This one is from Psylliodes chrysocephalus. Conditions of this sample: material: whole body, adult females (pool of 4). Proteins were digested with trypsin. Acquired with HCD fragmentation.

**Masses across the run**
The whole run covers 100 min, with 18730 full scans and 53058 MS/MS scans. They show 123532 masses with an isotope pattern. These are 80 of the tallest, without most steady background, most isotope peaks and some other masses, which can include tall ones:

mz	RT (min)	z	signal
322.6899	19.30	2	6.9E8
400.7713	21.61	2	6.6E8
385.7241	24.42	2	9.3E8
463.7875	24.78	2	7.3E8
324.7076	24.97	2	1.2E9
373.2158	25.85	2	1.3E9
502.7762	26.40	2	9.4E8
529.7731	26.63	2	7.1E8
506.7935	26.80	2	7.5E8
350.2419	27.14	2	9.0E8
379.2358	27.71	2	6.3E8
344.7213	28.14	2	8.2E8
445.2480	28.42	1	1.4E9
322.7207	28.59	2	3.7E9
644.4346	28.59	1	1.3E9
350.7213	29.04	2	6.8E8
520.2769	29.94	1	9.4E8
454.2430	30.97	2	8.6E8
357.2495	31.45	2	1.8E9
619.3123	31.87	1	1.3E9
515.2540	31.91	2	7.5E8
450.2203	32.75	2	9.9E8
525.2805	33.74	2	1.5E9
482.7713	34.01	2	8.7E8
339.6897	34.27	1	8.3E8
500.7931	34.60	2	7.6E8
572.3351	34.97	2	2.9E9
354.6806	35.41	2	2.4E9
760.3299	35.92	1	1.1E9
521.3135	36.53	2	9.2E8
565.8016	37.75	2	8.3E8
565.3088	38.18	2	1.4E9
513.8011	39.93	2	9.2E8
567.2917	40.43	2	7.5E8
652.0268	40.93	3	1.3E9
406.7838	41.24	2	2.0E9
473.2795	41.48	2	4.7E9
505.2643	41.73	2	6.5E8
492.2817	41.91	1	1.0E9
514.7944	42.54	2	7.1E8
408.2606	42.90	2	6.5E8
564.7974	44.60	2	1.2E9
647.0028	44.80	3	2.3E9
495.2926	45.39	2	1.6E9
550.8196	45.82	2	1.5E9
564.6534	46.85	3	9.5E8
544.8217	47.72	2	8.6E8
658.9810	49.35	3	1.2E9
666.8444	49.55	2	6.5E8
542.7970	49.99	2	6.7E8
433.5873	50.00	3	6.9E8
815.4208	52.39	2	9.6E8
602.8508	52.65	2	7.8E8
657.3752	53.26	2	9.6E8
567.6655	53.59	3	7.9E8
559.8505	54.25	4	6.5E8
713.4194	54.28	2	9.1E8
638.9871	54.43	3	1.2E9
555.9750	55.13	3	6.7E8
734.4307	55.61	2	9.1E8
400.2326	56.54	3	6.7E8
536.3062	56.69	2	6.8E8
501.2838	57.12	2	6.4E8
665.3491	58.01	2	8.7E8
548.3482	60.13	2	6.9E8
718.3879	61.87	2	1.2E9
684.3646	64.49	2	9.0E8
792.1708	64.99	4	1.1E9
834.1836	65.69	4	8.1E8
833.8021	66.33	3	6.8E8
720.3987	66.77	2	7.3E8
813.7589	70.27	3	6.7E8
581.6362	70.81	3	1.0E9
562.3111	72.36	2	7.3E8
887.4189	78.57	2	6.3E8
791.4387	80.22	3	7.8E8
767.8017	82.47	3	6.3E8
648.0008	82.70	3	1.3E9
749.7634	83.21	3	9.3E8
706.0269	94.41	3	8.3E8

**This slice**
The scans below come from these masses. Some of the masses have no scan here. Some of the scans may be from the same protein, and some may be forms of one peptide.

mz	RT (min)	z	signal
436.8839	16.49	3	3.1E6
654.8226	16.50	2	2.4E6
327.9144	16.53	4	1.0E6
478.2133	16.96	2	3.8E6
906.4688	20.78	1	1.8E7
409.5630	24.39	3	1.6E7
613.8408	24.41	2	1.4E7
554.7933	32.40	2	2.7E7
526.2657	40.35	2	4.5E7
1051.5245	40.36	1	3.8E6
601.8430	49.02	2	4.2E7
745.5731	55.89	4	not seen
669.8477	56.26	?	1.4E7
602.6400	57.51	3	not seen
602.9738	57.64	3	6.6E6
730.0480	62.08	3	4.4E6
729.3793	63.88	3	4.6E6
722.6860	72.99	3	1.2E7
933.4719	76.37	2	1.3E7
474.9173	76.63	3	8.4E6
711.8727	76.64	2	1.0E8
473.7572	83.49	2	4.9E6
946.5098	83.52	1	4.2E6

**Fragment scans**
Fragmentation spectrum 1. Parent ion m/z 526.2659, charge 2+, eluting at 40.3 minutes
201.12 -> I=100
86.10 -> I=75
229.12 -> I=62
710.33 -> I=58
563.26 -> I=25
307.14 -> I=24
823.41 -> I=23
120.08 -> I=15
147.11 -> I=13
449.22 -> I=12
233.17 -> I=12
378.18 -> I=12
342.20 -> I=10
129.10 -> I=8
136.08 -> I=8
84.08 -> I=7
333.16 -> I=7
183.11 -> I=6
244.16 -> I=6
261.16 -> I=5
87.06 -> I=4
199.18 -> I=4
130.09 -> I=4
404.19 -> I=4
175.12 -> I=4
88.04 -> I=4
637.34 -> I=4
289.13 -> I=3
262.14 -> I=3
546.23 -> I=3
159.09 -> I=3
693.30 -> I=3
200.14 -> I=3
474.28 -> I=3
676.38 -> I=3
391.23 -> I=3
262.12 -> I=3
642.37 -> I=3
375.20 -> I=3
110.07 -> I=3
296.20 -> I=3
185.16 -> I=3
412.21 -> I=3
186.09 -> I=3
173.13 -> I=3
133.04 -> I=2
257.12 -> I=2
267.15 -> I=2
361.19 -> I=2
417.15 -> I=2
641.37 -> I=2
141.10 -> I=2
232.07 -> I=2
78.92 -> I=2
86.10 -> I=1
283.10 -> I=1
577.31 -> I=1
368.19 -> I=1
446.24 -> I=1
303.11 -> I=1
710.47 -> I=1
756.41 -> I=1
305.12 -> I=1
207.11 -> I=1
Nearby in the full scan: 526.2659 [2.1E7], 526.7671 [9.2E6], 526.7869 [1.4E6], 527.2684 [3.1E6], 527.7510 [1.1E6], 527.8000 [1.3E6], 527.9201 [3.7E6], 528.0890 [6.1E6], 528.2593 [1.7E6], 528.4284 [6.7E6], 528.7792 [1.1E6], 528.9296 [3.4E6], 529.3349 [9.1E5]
Candidate: DLIFNAAC(cam)K
ID confidence: 99%
From: Aminopeptidase (PSYICH_LOCUS12118, A0A9P0D8E9)
Peak assignments: 84.08 -> K-NH3 immonium; 86.10 -> L/I immonium; 87.06 -> N immonium; 88.04 -> a1; 120.08 -> F immonium; 129.10 -> y1-H2O; 130.09 -> y1-NH3; 133.04 -> C(cam) immonium; 147.11 -> y1; 186.09 -> int. NA; 201.12 -> a2; 229.12 -> b2; 232.07 -> int. AC(cam); 233.17 -> int. IF-CO; 257.12 -> int. NAA; 261.16 -> int. IF; 289.13 -> y2-H2O; 303.11 -> int. AAC(cam); 307.14 -> y2; 333.16 -> int. FNA; 342.20 -> b3; 375.20 -> int. IFN; 378.18 -> y3; 404.19 -> int. FNAA; 412.21 -> y7²⁺; 417.15 -> int. NAAC(cam); 446.24 -> int. IFNA; 449.22 -> y4; 546.23 -> y5-NH3; 563.26 -> y5; 693.30 -> y6-NH3; 710.33 -> y6; 823.41 -> y7

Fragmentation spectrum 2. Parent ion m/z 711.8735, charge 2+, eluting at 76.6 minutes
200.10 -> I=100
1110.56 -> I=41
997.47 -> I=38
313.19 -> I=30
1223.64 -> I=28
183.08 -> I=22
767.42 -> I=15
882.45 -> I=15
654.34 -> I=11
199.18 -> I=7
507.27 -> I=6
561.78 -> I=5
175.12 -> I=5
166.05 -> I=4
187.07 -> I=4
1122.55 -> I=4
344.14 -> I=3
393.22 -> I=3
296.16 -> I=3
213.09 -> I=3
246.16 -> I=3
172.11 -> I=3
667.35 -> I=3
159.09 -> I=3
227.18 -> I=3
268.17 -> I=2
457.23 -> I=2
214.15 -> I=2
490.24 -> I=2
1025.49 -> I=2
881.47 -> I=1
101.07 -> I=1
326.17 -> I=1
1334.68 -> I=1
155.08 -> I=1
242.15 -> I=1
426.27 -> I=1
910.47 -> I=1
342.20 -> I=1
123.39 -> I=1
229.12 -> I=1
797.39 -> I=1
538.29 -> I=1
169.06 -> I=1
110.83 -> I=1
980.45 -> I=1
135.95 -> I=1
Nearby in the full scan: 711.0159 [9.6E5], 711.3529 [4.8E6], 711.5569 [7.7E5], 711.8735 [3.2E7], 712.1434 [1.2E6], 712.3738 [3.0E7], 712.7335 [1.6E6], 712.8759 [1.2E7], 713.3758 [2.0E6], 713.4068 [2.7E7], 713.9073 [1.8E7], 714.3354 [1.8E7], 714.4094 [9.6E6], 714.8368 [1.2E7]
Candidate: AQIIDDLFNFAR
ID confidence: 99%
From: Aminopeptidase (PSYICH_LOCUS12118, A0A9P0D8E9)
Peak assignments: 101.07 -> Q immonium; 172.11 -> a2; 175.12 -> y1; 183.08 -> b2-NH3; 199.18 -> int. II-CO; 200.10 -> b2; 214.15 -> int. QI-CO; 227.18 -> int. II; 229.12 -> int. ID; 242.15 -> int. QI; 246.16 -> y2; 296.16 -> b3-NH3; 313.19 -> b3; 342.20 -> int. IID; 344.14 -> int. IDD; 393.22 -> y3; 426.27 -> b4; 457.23 -> int. IIDD; 490.24 -> y4-NH3; 507.27 -> y4; 654.34 -> y5; 667.35 -> y11-H2O²⁺; 767.42 -> y6; 882.45 -> y7; 980.45 -> y8-NH3; 997.47 -> y8; 1110.56 -> y9; 1223.64 -> y10; 1334.68 -> y11-NH3

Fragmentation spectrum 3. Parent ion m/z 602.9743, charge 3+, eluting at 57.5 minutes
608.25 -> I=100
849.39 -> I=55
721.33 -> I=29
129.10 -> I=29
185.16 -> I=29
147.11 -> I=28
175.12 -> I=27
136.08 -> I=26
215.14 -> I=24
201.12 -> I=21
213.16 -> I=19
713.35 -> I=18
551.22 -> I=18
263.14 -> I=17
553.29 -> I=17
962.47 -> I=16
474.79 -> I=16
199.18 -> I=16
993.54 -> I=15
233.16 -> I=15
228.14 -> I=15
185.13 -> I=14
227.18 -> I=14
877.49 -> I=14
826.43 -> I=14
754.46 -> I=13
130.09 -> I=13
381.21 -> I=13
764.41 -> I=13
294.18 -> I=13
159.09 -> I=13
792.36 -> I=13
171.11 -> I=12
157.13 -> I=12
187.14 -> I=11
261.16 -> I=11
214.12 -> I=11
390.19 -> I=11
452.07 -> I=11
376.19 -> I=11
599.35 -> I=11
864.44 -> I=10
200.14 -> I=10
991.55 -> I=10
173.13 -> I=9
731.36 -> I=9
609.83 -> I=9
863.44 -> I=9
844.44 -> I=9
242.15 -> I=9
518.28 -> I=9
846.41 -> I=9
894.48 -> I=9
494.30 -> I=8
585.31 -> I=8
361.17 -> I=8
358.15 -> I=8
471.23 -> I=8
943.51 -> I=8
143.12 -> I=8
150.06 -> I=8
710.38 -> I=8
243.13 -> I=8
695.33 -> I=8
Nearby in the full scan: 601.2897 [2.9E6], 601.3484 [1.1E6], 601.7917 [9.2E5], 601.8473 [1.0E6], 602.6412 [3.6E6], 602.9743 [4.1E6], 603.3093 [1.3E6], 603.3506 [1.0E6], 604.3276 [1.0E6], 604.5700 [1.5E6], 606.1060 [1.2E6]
Candidate: LSTEQATILGALGC(cam)TDR picked at isotope +1
ID confidence: 99%
From: Aminopeptidase (PSYICH_LOCUS12118, A0A9P0D8E9)
Peak assignments: 173.13 -> a2; 175.12 -> y1; 201.12 -> b2; 242.15 -> int. LGA; 361.17 -> y6²⁺; 551.22 -> y4; 608.25 -> y5; 713.35 -> b7-H2O; 721.33 -> y6; 731.36 -> b7; 792.36 -> y7; 826.43 -> b8-H2O; 844.44 -> b8; 849.39 -> y8; 962.47 -> y9

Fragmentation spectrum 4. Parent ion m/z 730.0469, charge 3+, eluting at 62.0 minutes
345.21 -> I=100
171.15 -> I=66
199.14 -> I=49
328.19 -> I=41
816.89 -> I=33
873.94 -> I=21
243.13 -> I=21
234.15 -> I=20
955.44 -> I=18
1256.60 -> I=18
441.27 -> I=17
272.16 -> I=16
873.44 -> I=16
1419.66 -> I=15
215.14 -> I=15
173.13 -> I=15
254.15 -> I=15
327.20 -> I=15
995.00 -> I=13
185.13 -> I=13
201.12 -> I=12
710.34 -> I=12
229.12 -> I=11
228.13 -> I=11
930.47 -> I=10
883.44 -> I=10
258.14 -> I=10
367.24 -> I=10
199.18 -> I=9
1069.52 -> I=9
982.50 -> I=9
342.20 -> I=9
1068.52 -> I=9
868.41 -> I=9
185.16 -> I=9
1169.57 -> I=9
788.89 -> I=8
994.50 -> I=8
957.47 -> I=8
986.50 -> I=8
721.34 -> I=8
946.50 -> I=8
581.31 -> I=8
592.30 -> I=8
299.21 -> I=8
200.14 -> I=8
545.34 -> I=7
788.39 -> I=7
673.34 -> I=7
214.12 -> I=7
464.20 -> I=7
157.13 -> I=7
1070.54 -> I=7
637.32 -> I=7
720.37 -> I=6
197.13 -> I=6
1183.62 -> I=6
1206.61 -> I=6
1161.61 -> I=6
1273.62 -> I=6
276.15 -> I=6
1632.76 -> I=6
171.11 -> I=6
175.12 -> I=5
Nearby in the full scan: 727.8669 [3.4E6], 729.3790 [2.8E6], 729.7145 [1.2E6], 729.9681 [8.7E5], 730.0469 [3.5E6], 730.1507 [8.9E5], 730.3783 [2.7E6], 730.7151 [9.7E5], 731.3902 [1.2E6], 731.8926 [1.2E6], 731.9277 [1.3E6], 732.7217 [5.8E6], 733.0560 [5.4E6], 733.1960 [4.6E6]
Candidate: VVELIGGVYSTLSFEKDDSK picked at isotope +2
ID confidence: 99%
From: Aminopeptidase (PSYICH_LOCUS12118, A0A9P0D8E9)
Peak assignments: 171.11 -> int. IG; 171.15 -> a2; 173.13 -> int. LS-CO; 197.13 -> int. TL-H2O; 199.14 -> b2; 201.12 -> int. LS; 214.12 -> int. GGV; 215.14 -> int. TL; 228.13 -> int. IGG; 229.12 -> int. VE; 234.15 -> y2; 243.13 -> int. EL; 258.14 -> int. EK; 327.20 -> int. IGGV; 328.19 -> b3; 342.20 -> int. VEL; 441.27 -> b4; 464.20 -> y4; 592.30 -> y5; 710.34 -> y12²⁺; 721.34 -> y6; 788.39 -> y14²⁺; 788.89 -> y14²⁺ iso1; 816.89 -> y15²⁺; 868.41 -> y7; 873.44 -> y16²⁺; 873.94 -> y16²⁺ iso1; 955.44 -> y8; 994.50 -> y18²⁺; 995.00 -> y18²⁺ iso1; 1068.52 -> y9; 1069.52 -> y9 iso1; 1169.57 -> y10; 1256.60 -> y11; 1419.66 -> y12; 1632.76 -> y15

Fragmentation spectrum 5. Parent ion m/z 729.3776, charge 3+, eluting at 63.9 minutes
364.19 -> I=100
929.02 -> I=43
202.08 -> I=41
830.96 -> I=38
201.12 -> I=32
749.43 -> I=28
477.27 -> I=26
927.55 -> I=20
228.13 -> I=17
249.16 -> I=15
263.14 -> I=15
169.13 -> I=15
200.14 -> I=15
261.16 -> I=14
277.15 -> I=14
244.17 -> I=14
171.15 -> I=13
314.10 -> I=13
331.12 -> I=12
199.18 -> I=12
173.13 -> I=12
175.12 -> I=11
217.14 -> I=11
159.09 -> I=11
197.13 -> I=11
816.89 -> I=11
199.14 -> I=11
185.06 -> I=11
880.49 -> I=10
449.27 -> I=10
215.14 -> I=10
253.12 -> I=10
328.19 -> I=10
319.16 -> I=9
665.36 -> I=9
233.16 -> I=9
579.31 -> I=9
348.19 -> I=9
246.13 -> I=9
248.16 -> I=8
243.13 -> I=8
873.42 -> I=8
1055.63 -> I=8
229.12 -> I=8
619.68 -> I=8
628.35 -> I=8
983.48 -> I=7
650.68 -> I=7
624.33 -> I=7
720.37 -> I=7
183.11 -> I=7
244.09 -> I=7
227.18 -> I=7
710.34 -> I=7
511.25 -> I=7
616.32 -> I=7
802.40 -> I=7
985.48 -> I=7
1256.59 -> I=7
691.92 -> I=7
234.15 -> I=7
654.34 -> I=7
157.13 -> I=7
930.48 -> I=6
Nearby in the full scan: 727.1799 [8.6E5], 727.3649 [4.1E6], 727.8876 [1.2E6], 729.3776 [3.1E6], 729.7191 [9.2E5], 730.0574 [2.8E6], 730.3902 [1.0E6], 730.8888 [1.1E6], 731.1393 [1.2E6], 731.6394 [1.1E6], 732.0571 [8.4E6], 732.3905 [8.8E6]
Candidate: VVELIGGVYSTLSFEKDDSK
ID confidence: 65%
From: Aminopeptidase (PSYICH_LOCUS12118, A0A9P0D8E9), if the peptide is right
Peak assignments: 171.15 -> a2; 199.14 -> b2; 234.15 -> y2; 328.19 -> b3; 710.34 -> y12²⁺; 816.89 -> y15²⁺; 873.42 -> y16²⁺; 985.48 -> y18-H2O²⁺; 1256.59 -> y11

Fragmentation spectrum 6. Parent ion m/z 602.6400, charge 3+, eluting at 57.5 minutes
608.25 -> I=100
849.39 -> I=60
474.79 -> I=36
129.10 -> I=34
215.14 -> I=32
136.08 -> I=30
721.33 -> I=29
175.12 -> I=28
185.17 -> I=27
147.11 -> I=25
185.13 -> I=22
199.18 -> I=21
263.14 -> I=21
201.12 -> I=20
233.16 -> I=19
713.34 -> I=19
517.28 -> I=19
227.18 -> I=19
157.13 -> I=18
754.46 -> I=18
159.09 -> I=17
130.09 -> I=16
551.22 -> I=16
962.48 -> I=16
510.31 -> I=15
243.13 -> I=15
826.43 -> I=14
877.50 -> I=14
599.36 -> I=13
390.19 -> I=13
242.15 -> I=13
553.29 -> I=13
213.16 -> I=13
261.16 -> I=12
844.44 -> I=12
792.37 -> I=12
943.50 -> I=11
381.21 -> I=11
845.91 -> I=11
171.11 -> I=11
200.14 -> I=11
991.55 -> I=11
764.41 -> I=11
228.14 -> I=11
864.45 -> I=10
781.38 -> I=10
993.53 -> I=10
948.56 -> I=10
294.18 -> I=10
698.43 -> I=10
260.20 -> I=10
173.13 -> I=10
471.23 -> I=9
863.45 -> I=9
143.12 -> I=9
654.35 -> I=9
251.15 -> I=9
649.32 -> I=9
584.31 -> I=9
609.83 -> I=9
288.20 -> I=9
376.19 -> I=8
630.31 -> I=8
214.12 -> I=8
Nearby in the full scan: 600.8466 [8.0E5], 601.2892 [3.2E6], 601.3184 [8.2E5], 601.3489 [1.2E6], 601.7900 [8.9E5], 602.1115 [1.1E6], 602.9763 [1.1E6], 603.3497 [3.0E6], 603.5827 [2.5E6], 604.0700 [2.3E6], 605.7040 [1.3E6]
Candidate: LSTEQATILGALGC(cam)TDR
ID confidence: 99%
From: Aminopeptidase (PSYICH_LOCUS12118, A0A9P0D8E9)
Peak assignments: 173.13 -> a2; 175.12 -> y1; 201.12 -> b2; 242.15 -> int. LGA; 551.22 -> y4; 608.25 -> y5; 630.31 -> b6; 713.34 -> b7-H2O; 721.33 -> y6; 792.37 -> y7; 826.43 -> b8-H2O; 844.44 -> b8; 849.39 -> y8; 962.48 -> y9

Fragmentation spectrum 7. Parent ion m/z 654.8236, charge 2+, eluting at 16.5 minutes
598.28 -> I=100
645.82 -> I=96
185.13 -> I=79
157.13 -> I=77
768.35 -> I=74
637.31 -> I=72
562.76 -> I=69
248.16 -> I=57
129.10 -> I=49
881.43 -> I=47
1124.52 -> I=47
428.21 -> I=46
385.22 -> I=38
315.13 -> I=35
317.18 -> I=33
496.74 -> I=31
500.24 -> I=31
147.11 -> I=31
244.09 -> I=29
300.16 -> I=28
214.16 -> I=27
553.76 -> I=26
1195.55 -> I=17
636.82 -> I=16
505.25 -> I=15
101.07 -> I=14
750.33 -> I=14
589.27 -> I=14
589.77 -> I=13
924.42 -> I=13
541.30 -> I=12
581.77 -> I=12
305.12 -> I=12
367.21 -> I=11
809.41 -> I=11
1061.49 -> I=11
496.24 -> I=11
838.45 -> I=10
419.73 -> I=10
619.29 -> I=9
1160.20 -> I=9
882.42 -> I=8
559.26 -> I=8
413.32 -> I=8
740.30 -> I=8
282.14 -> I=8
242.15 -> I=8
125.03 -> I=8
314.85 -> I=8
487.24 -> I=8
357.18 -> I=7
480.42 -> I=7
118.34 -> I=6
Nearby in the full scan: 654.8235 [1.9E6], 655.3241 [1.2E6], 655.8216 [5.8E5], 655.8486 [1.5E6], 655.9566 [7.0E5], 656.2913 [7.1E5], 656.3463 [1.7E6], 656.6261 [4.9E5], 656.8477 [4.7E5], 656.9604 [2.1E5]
Candidate: IADQLMHDHTK
ID confidence: 99%
From: Aminopeptidase (PSYICH_LOCUS12118, A0A9P0D8E9)
Peak assignments: 101.07 -> Q immonium; 129.10 -> y1-H2O; 147.11 -> y1; 157.13 -> a2; 185.13 -> b2; 214.16 -> int. QL-CO; 242.15 -> int. QL; 244.09 -> int. DQ; 248.16 -> y2; 282.14 -> b3-H2O; 300.16 -> b3; 315.13 -> int. ADQ; 357.18 -> int. DQL; 367.21 -> y3-H2O; 385.22 -> y3; 428.21 -> b4; 496.24 -> y8-H2O²⁺; 496.74 -> y8-NH3²⁺; 500.24 -> y4; 505.25 -> y8²⁺; 541.30 -> b5; 553.76 -> y9-H2O²⁺; 562.76 -> y9²⁺; 581.77 -> b10²⁺; 589.27 -> y10-H2O²⁺; 589.77 -> y10-NH3²⁺; 598.28 -> y10²⁺; 619.29 -> y5-H2O; 637.31 -> y5; 645.82 -> precursor-H2O²⁺; 750.33 -> y6-H2O; 768.35 -> y6; 809.41 -> b7; 881.43 -> y7; 924.42 -> b8; 1061.49 -> b9; 1124.52 -> y9; 1195.55 -> y10

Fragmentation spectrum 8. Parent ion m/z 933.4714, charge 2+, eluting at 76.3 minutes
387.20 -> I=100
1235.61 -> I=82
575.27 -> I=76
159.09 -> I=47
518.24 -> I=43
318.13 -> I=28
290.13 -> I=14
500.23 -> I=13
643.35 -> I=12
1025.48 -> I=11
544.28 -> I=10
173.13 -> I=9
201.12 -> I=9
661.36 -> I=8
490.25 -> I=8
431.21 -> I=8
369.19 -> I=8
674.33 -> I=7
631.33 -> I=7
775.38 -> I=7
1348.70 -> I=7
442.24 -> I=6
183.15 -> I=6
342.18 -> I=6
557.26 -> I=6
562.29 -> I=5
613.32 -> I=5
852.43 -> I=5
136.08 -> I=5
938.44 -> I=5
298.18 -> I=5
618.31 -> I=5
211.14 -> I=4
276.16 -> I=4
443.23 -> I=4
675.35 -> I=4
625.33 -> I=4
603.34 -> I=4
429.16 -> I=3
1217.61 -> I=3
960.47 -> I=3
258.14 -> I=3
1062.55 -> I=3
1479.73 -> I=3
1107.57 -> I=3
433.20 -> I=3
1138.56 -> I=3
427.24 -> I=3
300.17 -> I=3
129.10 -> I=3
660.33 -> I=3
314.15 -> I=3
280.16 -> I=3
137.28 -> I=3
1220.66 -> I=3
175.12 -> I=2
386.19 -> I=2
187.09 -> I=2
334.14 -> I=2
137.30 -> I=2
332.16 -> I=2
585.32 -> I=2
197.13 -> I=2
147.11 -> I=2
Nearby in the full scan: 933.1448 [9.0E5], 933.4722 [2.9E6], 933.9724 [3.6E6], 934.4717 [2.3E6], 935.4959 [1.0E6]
Candidate: SIWMIPISYTVPSDEK
ID confidence: 99%
From: Aminopeptidase (PSYICH_LOCUS12118, A0A9P0D8E9)
Peak assignments: 129.10 -> y1-H2O; 136.08 -> Y immonium; 147.11 -> y1; 159.09 -> W immonium; 173.13 -> a2; 183.15 -> int. IP-CO; 197.13 -> int. VP; 201.12 -> b2; 211.14 -> int. IP; 258.14 -> y2-H2O; 276.16 -> y2; 280.16 -> int. PIS-H2O; 290.13 -> int. WM-CO; 298.18 -> int. PIS; 300.17 -> int. IW; 318.13 -> int. WM; 369.19 -> b3-H2O; 387.20 -> b3; 429.16 -> int. PSDE; 431.21 -> int. IWM; 490.25 -> a4; 500.23 -> b4-H2O; 518.24 -> b4; 557.26 -> y5-H2O; 562.29 -> int. PISYT; 575.27 -> y5; 603.34 -> a5; 613.32 -> b5-H2O; 618.31 -> y11²⁺; 631.33 -> b5; 661.36 -> int. PISYTV; 674.33 -> y6; 775.38 -> y7; 938.44 -> y8; 1025.48 -> y9; 1138.56 -> y10; 1217.61 -> y11-H2O; 1235.61 -> y11; 1348.70 -> y12; 1479.73 -> y13

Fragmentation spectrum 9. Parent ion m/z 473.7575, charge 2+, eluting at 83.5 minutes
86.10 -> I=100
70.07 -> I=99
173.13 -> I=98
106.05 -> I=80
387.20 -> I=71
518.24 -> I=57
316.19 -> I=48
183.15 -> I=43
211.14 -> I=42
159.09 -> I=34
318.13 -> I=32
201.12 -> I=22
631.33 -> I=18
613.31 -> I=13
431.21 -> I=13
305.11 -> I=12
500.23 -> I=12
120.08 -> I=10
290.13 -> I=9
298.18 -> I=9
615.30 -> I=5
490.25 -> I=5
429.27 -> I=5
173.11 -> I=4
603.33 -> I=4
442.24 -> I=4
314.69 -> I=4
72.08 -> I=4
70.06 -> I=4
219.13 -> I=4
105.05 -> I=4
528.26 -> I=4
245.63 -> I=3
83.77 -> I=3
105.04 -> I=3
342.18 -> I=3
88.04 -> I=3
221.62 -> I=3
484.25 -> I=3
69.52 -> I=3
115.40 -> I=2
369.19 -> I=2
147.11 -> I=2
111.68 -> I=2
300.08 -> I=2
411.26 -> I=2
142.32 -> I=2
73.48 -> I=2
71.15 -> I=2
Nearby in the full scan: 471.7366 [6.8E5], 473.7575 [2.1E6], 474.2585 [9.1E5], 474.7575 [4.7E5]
Compared with scan 8, this peptide measures about 919.43 Da lighter. Recurring here: that scan's b2, b3, b4 and b5. Moved by the same mass: that scan's y9 to 106.05 (y1 here), y10 to 219.13 (y2 here), y11 to 316.19 (y3 here), y12 to 429.27 (y4 here).
Candidate: SIWMIPIS
ID confidence: 99%
From: Aminopeptidase (PSYICH_LOCUS12118, A0A9P0D8E9)
Peak assignments: 70.07 -> P immonium; 86.10 -> L/I immonium; 88.04 -> y1-H2O; 106.05 -> y1; 159.09 -> W immonium; 173.13 -> a2; 183.15 -> int. IP-CO; 201.12 -> b2; 211.14 -> int. IP; 219.13 -> y2; 290.13 -> int. WM-CO; 298.18 -> y3-H2O; 316.19 -> y3; 318.13 -> int. WM; 342.18 -> int. MIP; 369.19 -> b3-H2O; 387.20 -> b3; 411.26 -> y4-H2O; 429.27 -> y4; 431.21 -> int. IWM; 490.25 -> a4; 500.23 -> b4-H2O; 518.24 -> b4; 528.26 -> int. WMIP; 603.33 -> a5; 613.31 -> b5-H2O; 631.33 -> b5

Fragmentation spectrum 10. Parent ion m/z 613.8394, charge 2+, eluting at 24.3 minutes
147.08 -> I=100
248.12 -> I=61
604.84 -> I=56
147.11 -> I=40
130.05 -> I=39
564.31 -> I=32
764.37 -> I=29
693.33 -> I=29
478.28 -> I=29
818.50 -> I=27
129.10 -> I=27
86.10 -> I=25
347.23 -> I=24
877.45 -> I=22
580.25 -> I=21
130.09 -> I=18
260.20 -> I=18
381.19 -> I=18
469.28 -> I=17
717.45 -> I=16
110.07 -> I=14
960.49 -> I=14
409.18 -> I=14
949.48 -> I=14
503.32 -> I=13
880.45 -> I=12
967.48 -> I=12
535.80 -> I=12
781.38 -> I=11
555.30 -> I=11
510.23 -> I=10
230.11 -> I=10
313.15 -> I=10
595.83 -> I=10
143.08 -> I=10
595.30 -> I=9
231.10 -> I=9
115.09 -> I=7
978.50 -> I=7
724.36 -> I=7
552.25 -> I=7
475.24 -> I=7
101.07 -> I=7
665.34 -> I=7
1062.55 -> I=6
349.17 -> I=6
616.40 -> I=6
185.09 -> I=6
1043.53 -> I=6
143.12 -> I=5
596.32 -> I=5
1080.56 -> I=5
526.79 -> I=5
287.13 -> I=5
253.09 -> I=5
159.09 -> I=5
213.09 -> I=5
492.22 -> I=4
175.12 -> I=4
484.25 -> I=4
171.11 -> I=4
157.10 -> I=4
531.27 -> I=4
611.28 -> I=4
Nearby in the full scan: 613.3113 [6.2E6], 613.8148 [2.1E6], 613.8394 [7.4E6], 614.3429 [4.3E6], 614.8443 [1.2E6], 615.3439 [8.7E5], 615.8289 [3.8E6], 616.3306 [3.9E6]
Candidate: VGDHTTLGVSLK
ID confidence: 99%
From: Aminopeptidase (PSYICH_LOCUS12118, A0A9P0D8E9)
Peak assignments: 86.10 -> L/I immonium; 110.07 -> H immonium; 129.10 -> a2; 130.09 -> y1-NH3; 143.12 -> int. LG-CO; 147.11 -> y1; 157.10 -> b2; 171.11 -> int. LG; 253.09 -> int. DH; 260.20 -> y2; 347.23 -> y3; 381.19 -> a4; 409.18 -> b4; 469.28 -> y9-H2O²⁺; 475.24 -> b10-H2O²⁺; 478.28 -> y9²⁺; 484.25 -> b10²⁺; 492.22 -> b5-H2O; 503.32 -> y5; 510.23 -> b5; 526.79 -> y10-H2O²⁺; 535.80 -> y10²⁺; 555.30 -> y11-H2O²⁺; 564.31 -> y11²⁺; 604.84 -> precursor-H2O²⁺; 611.28 -> b6; 616.40 -> y6; 717.45 -> y7; 724.36 -> b7; 781.38 -> b8; 818.50 -> y8; 880.45 -> b9; 949.48 -> b10-H2O; 967.48 -> b10; 1062.55 -> b11-H2O; 1080.56 -> b11

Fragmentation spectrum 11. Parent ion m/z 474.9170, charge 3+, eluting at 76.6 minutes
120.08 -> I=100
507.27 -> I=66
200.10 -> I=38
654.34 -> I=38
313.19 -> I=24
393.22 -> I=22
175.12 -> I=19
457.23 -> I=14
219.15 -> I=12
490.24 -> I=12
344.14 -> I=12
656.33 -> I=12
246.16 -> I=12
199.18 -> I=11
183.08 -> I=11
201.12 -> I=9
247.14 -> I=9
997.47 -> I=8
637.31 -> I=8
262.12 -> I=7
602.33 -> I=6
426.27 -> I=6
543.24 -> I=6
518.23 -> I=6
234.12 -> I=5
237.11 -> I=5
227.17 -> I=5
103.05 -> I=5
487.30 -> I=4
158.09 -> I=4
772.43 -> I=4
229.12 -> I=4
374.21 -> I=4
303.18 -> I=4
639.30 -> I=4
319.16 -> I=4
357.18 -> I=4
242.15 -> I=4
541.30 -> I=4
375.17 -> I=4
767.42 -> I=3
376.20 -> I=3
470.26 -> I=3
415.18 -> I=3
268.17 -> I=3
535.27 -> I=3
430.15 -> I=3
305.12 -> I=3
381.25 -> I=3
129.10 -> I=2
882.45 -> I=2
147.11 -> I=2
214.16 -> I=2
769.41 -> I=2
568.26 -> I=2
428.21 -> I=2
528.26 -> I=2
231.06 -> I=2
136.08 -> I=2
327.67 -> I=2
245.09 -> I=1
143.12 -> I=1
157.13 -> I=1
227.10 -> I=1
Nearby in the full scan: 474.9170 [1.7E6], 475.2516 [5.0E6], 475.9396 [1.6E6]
Same neutral mass as scan 2, at another charge and at about the same time. Shared peaks include that scan's y1, y2, y3, y4, y5, y6, y7 and y8.
Candidate: AQIIDDLFNFAR
ID confidence: 99%
From: Aminopeptidase (PSYICH_LOCUS12118, A0A9P0D8E9)
Peak assignments: 120.08 -> F immonium; 158.09 -> y1-NH3; 175.12 -> y1; 183.08 -> b2-NH3; 199.18 -> int. II-CO; 200.10 -> b2; 201.12 -> int. ID-CO; 214.16 -> int. QI-CO; 227.17 -> int. II; 229.12 -> int. ID; 231.06 -> int. DD; 234.12 -> int. FN-CO; 242.15 -> int. QI; 246.16 -> y2; 262.12 -> int. FN; 313.19 -> b3; 319.16 -> y5-NH3²⁺; 327.67 -> y5²⁺; 344.14 -> int. IDD; 376.20 -> y3-NH3; 393.22 -> y3; 426.27 -> b4; 457.23 -> int. IIDD; 490.24 -> y4-NH3; 507.27 -> y4; 541.30 -> b5; 637.31 -> y5-NH3; 654.34 -> y5; 656.33 -> b6; 767.42 -> y6; 769.41 -> b7; 882.45 -> y7; 997.47 -> y8

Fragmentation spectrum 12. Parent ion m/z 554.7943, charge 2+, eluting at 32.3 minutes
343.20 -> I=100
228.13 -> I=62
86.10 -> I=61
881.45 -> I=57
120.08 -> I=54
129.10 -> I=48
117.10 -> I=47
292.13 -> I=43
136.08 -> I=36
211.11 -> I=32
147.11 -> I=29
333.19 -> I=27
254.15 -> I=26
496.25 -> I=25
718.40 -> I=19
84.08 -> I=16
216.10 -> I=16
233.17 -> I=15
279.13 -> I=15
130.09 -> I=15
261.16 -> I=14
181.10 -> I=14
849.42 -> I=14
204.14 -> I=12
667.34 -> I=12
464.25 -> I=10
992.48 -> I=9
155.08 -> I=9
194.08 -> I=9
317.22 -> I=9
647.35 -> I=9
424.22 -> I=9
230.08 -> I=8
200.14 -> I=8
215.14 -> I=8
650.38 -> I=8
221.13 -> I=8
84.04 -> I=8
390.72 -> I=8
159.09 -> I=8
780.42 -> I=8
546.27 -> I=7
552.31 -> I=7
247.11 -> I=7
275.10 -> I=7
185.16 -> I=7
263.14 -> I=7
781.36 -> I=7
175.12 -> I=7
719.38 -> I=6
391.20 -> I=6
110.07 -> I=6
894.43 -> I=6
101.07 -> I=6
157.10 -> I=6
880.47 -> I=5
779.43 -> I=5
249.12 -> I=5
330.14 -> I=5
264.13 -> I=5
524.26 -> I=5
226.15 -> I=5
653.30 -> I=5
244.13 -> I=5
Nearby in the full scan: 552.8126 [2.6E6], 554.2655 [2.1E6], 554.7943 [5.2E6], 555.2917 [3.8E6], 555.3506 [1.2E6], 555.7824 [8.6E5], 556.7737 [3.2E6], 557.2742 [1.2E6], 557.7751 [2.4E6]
Candidate: VQYANSLWK
ID confidence: 99%
From: Aminopeptidase (PSYICH_LOCUS12118, A0A9P0D8E9)
Peak assignments: 84.04 -> Q-NH3 immonium; 84.08 -> K-NH3 immonium; 86.10 -> L/I immonium; 101.07 -> Q immonium; 129.10 -> y1-H2O; 130.09 -> y1-NH3; 136.08 -> Y immonium; 147.11 -> y1; 159.09 -> W immonium; 200.14 -> a2; 211.11 -> b2-NH3; 228.13 -> b2; 333.19 -> y2; 391.20 -> b3; 496.25 -> y8-H2O²⁺; 546.27 -> precursor-NH3²⁺; 647.35 -> y5; 718.40 -> y6; 881.45 -> y7; 992.48 -> y8-NH3

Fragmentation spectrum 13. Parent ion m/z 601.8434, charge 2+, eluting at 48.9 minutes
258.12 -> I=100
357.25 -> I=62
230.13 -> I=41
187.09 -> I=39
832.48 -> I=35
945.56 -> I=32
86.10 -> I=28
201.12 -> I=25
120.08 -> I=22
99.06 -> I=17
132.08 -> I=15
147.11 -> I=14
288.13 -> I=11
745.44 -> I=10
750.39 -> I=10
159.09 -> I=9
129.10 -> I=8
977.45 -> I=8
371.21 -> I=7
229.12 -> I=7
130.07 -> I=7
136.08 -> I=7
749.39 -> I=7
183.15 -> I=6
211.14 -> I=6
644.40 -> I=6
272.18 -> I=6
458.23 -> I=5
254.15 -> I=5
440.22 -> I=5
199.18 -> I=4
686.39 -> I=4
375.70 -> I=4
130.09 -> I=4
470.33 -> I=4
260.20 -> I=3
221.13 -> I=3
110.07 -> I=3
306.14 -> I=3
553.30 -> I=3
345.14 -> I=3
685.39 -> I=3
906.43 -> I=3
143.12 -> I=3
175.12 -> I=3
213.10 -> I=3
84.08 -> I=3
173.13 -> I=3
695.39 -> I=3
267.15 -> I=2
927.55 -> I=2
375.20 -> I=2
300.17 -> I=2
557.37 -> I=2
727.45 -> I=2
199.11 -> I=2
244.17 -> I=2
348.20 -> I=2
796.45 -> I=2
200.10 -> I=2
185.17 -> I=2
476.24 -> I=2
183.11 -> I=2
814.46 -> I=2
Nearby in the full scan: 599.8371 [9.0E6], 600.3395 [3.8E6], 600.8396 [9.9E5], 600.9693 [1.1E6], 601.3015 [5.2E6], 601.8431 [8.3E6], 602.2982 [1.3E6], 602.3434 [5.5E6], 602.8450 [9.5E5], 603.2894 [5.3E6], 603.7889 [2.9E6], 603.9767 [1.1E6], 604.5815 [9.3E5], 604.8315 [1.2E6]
Candidate: AWLSTSSIPIK
ID confidence: 99%
From: Aminopeptidase (PSYICH_LOCUS12118, A0A9P0D8E9)
Peak assignments: 84.08 -> K-NH3 immonium; 86.10 -> L/I immonium; 129.10 -> y1-H2O; 130.09 -> y1-NH3; 147.11 -> y1; 159.09 -> W immonium; 173.13 -> int. LS-CO; 183.11 -> int. LS-H2O; 183.15 -> int. IP-CO; 201.12 -> int. LS; 211.14 -> int. IP; 230.13 -> a2; 258.12 -> b2; 260.20 -> y2; 272.18 -> int. WL-CO; 300.17 -> int. WL; 357.25 -> y3; 371.21 -> b3; 470.33 -> y4; 557.37 -> y5; 644.40 -> y6; 745.44 -> y7; 814.46 -> y8-H2O; 832.48 -> y8; 927.55 -> y9-H2O; 945.56 -> y9

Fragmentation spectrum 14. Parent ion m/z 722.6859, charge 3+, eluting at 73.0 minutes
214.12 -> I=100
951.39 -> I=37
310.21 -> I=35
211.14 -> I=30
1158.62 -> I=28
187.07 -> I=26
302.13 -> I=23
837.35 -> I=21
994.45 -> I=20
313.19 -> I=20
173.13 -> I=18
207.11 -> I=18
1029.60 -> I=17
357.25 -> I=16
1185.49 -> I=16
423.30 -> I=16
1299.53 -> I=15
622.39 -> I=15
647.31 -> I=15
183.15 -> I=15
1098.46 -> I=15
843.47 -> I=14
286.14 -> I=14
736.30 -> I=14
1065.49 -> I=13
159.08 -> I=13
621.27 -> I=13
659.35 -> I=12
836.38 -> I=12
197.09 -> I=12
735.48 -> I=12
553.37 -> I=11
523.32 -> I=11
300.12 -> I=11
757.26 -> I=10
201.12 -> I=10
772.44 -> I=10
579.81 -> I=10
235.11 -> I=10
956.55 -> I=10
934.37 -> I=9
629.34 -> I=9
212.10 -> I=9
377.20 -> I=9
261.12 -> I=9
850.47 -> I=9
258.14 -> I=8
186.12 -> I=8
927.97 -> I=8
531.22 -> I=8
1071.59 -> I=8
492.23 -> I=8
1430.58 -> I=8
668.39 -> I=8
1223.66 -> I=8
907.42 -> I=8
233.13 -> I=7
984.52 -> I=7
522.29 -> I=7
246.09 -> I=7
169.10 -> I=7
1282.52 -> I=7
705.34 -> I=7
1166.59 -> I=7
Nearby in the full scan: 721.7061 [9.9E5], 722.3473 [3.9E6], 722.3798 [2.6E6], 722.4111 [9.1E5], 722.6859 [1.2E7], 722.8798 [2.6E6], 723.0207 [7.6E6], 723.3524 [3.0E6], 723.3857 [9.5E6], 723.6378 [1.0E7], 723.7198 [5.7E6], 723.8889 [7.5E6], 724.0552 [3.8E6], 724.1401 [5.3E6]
Candidate: QFSNAVPSDLLSAMEEQATK
ID confidence: 90%
From: Aminopeptidase (PSYICH_LOCUS12118, A0A9P0D8E9)
Peak assignments: 531.22 -> b5-NH3; 647.31 -> b6; 705.34 -> y6; 836.38 -> y7; 907.42 -> y8; 994.45 -> y9
Probable second peptide in the scan: VNVPLVLMNSFNTDEDTEK, charge 3, m/z 722.35; its peaks: 214.12 -> b2; 313.19 -> b3; 377.20 -> y3; 492.23 -> y4; 523.32 -> b5; 621.27 -> y5; 622.39 -> b6; 735.48 -> b7; 736.30 -> y6; 837.35 -> y7; 951.39 -> y8; 1098.46 -> y9; 1185.49 -> y10; 1299.53 -> y11; 1430.58 -> y12

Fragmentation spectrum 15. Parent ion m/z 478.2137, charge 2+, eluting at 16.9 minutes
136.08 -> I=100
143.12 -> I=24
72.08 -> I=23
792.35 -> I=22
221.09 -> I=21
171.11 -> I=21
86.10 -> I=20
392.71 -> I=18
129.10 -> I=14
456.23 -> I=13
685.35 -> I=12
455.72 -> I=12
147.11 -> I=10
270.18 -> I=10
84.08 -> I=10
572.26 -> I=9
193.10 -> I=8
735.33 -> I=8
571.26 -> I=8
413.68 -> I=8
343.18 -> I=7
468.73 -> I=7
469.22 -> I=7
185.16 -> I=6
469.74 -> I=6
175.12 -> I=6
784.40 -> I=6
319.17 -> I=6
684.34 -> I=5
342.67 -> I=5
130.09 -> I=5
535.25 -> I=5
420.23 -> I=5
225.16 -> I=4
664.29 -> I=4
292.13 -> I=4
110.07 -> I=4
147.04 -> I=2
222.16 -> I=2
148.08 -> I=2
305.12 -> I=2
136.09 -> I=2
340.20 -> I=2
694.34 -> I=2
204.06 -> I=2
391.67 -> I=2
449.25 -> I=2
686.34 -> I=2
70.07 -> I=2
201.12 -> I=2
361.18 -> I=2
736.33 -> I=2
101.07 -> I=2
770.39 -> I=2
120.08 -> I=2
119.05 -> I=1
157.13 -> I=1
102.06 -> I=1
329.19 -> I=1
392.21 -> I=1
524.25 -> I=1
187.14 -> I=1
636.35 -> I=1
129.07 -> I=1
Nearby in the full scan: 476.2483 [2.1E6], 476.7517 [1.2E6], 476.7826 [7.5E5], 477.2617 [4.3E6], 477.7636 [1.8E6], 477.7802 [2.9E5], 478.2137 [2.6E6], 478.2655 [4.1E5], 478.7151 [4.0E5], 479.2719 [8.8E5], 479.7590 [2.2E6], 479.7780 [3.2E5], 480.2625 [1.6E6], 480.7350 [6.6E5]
Candidate: YGAEDC(cam)IK
ID confidence: 99%
From: Aminopeptidase (PSYICH_LOCUS12118, A0A9P0D8E9)
Peak assignments: 84.08 -> K-NH3 immonium; 86.10 -> L/I immonium; 101.07 -> int. GA-CO; 102.06 -> E immonium; 129.07 -> int. GA; 129.10 -> y1-H2O; 130.09 -> y1-NH3; 136.08 -> Y immonium; 147.11 -> y1; 193.10 -> a2; 221.09 -> b2; 292.13 -> b3; 420.23 -> y3; 535.25 -> y4; 664.29 -> y5; 735.33 -> y6; 792.35 -> y7

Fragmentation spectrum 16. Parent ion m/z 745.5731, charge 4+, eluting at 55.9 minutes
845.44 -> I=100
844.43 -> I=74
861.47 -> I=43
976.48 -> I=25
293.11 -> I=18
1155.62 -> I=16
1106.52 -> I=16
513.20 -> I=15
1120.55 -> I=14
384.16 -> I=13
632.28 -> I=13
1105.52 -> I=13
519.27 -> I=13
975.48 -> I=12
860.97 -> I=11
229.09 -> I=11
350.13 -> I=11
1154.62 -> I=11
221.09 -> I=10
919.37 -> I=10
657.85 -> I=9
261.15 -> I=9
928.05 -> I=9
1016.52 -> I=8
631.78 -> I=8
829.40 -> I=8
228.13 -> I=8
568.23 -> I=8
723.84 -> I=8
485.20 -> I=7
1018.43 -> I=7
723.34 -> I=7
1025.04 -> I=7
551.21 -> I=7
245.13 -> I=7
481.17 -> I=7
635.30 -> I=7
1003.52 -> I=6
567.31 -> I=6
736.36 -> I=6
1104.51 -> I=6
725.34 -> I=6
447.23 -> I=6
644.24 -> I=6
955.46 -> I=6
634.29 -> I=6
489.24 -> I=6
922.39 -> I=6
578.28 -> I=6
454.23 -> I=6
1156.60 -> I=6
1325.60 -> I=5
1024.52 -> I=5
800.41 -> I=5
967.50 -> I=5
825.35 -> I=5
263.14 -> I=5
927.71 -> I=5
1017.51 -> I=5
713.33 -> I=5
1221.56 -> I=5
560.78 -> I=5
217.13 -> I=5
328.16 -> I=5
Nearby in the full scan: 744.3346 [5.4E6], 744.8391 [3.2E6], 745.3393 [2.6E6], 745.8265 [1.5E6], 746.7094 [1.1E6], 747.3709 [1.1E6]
Candidate: VVYC(cam)HGLWNSNDQENDWHFMWNK
ID confidence: 90%
From: Aminopeptidase (PSYICH_LOCUS12118, A0A9P0D8E9)
Peak assignments: 261.15 -> y2; 447.23 -> y3; 578.28 -> y4; 725.34 -> y5; 829.40 -> b7; 927.71 -> y21³⁺
Probable second peptide in the scan: YGYEMPIDALC(cam)R, charge 2, m/z 744.33; its peaks: 221.09 -> b2; 384.16 -> b3; 513.20 -> b4; 519.27 -> y4; 634.29 -> y5; 644.24 -> b5; 844.43 -> y7; 975.48 -> y8; 1104.51 -> y9

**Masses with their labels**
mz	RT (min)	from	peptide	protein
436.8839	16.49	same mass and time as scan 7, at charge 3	IADQLMHDHTK	Aminopeptidase (A0A9P0D8E9)
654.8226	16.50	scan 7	IADQLMHDHTK	Aminopeptidase (A0A9P0D8E9)
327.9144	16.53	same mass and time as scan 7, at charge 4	IADQLMHDHTK	Aminopeptidase (A0A9P0D8E9)
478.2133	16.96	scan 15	YGAEDC(cam)IK	Aminopeptidase (A0A9P0D8E9)
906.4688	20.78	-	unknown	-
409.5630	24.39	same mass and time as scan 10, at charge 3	VGDHTTLGVSLK	Aminopeptidase (A0A9P0D8E9)
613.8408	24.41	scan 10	VGDHTTLGVSLK	Aminopeptidase (A0A9P0D8E9)
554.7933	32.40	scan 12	VQYANSLWK	Aminopeptidase (A0A9P0D8E9)
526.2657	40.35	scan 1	DLIFNAAC(cam)K	Aminopeptidase (A0A9P0D8E9)
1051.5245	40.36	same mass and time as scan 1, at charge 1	DLIFNAAC(cam)K	Aminopeptidase (A0A9P0D8E9)
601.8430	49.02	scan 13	AWLSTSSIPIK	Aminopeptidase (A0A9P0D8E9)
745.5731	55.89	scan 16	VVYC(cam)HGLWNSNDQENDWHFMWNK	Aminopeptidase (A0A9P0D8E9)
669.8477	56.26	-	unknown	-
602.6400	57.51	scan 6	LSTEQATILGALGC(cam)TDR	Aminopeptidase (A0A9P0D8E9)
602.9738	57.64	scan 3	LSTEQATILGALGC(cam)TDR picked at isotope +1	Aminopeptidase (A0A9P0D8E9)
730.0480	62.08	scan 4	VVELIGGVYSTLSFEKDDSK picked at isotope +2	Aminopeptidase (A0A9P0D8E9)
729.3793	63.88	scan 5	VVELIGGVYSTLSFEKDDSK (uncertain)	Aminopeptidase (A0A9P0D8E9), if the peptide is right
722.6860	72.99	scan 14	QFSNAVPSDLLSAMEEQATK	Aminopeptidase (A0A9P0D8E9)
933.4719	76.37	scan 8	SIWMIPISYTVPSDEK	Aminopeptidase (A0A9P0D8E9)
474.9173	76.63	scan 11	AQIIDDLFNFAR	Aminopeptidase (A0A9P0D8E9)
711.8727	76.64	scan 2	AQIIDDLFNFAR	Aminopeptidase (A0A9P0D8E9)
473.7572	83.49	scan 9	SIWMIPIS	Aminopeptidase (A0A9P0D8E9)
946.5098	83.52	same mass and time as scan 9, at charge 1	SIWMIPIS	Aminopeptidase (A0A9P0D8E9)

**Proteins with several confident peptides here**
- Scans 1, 2, 3, 4, 6, 7, 8, 9, 10, 11, 12, 13, 14, 15 and 16: 13 peptides of Aminopeptidase (PSYICH_LOCUS12118, A0A9P0D8E9). These scans cover residues 467-486, 538-553, 561-571, 593-601, 603-613, 620-631, 671-682, 685-704, 710-726, 748-770 and 776-792 of its 952 residues. Scan 5 may belong here too.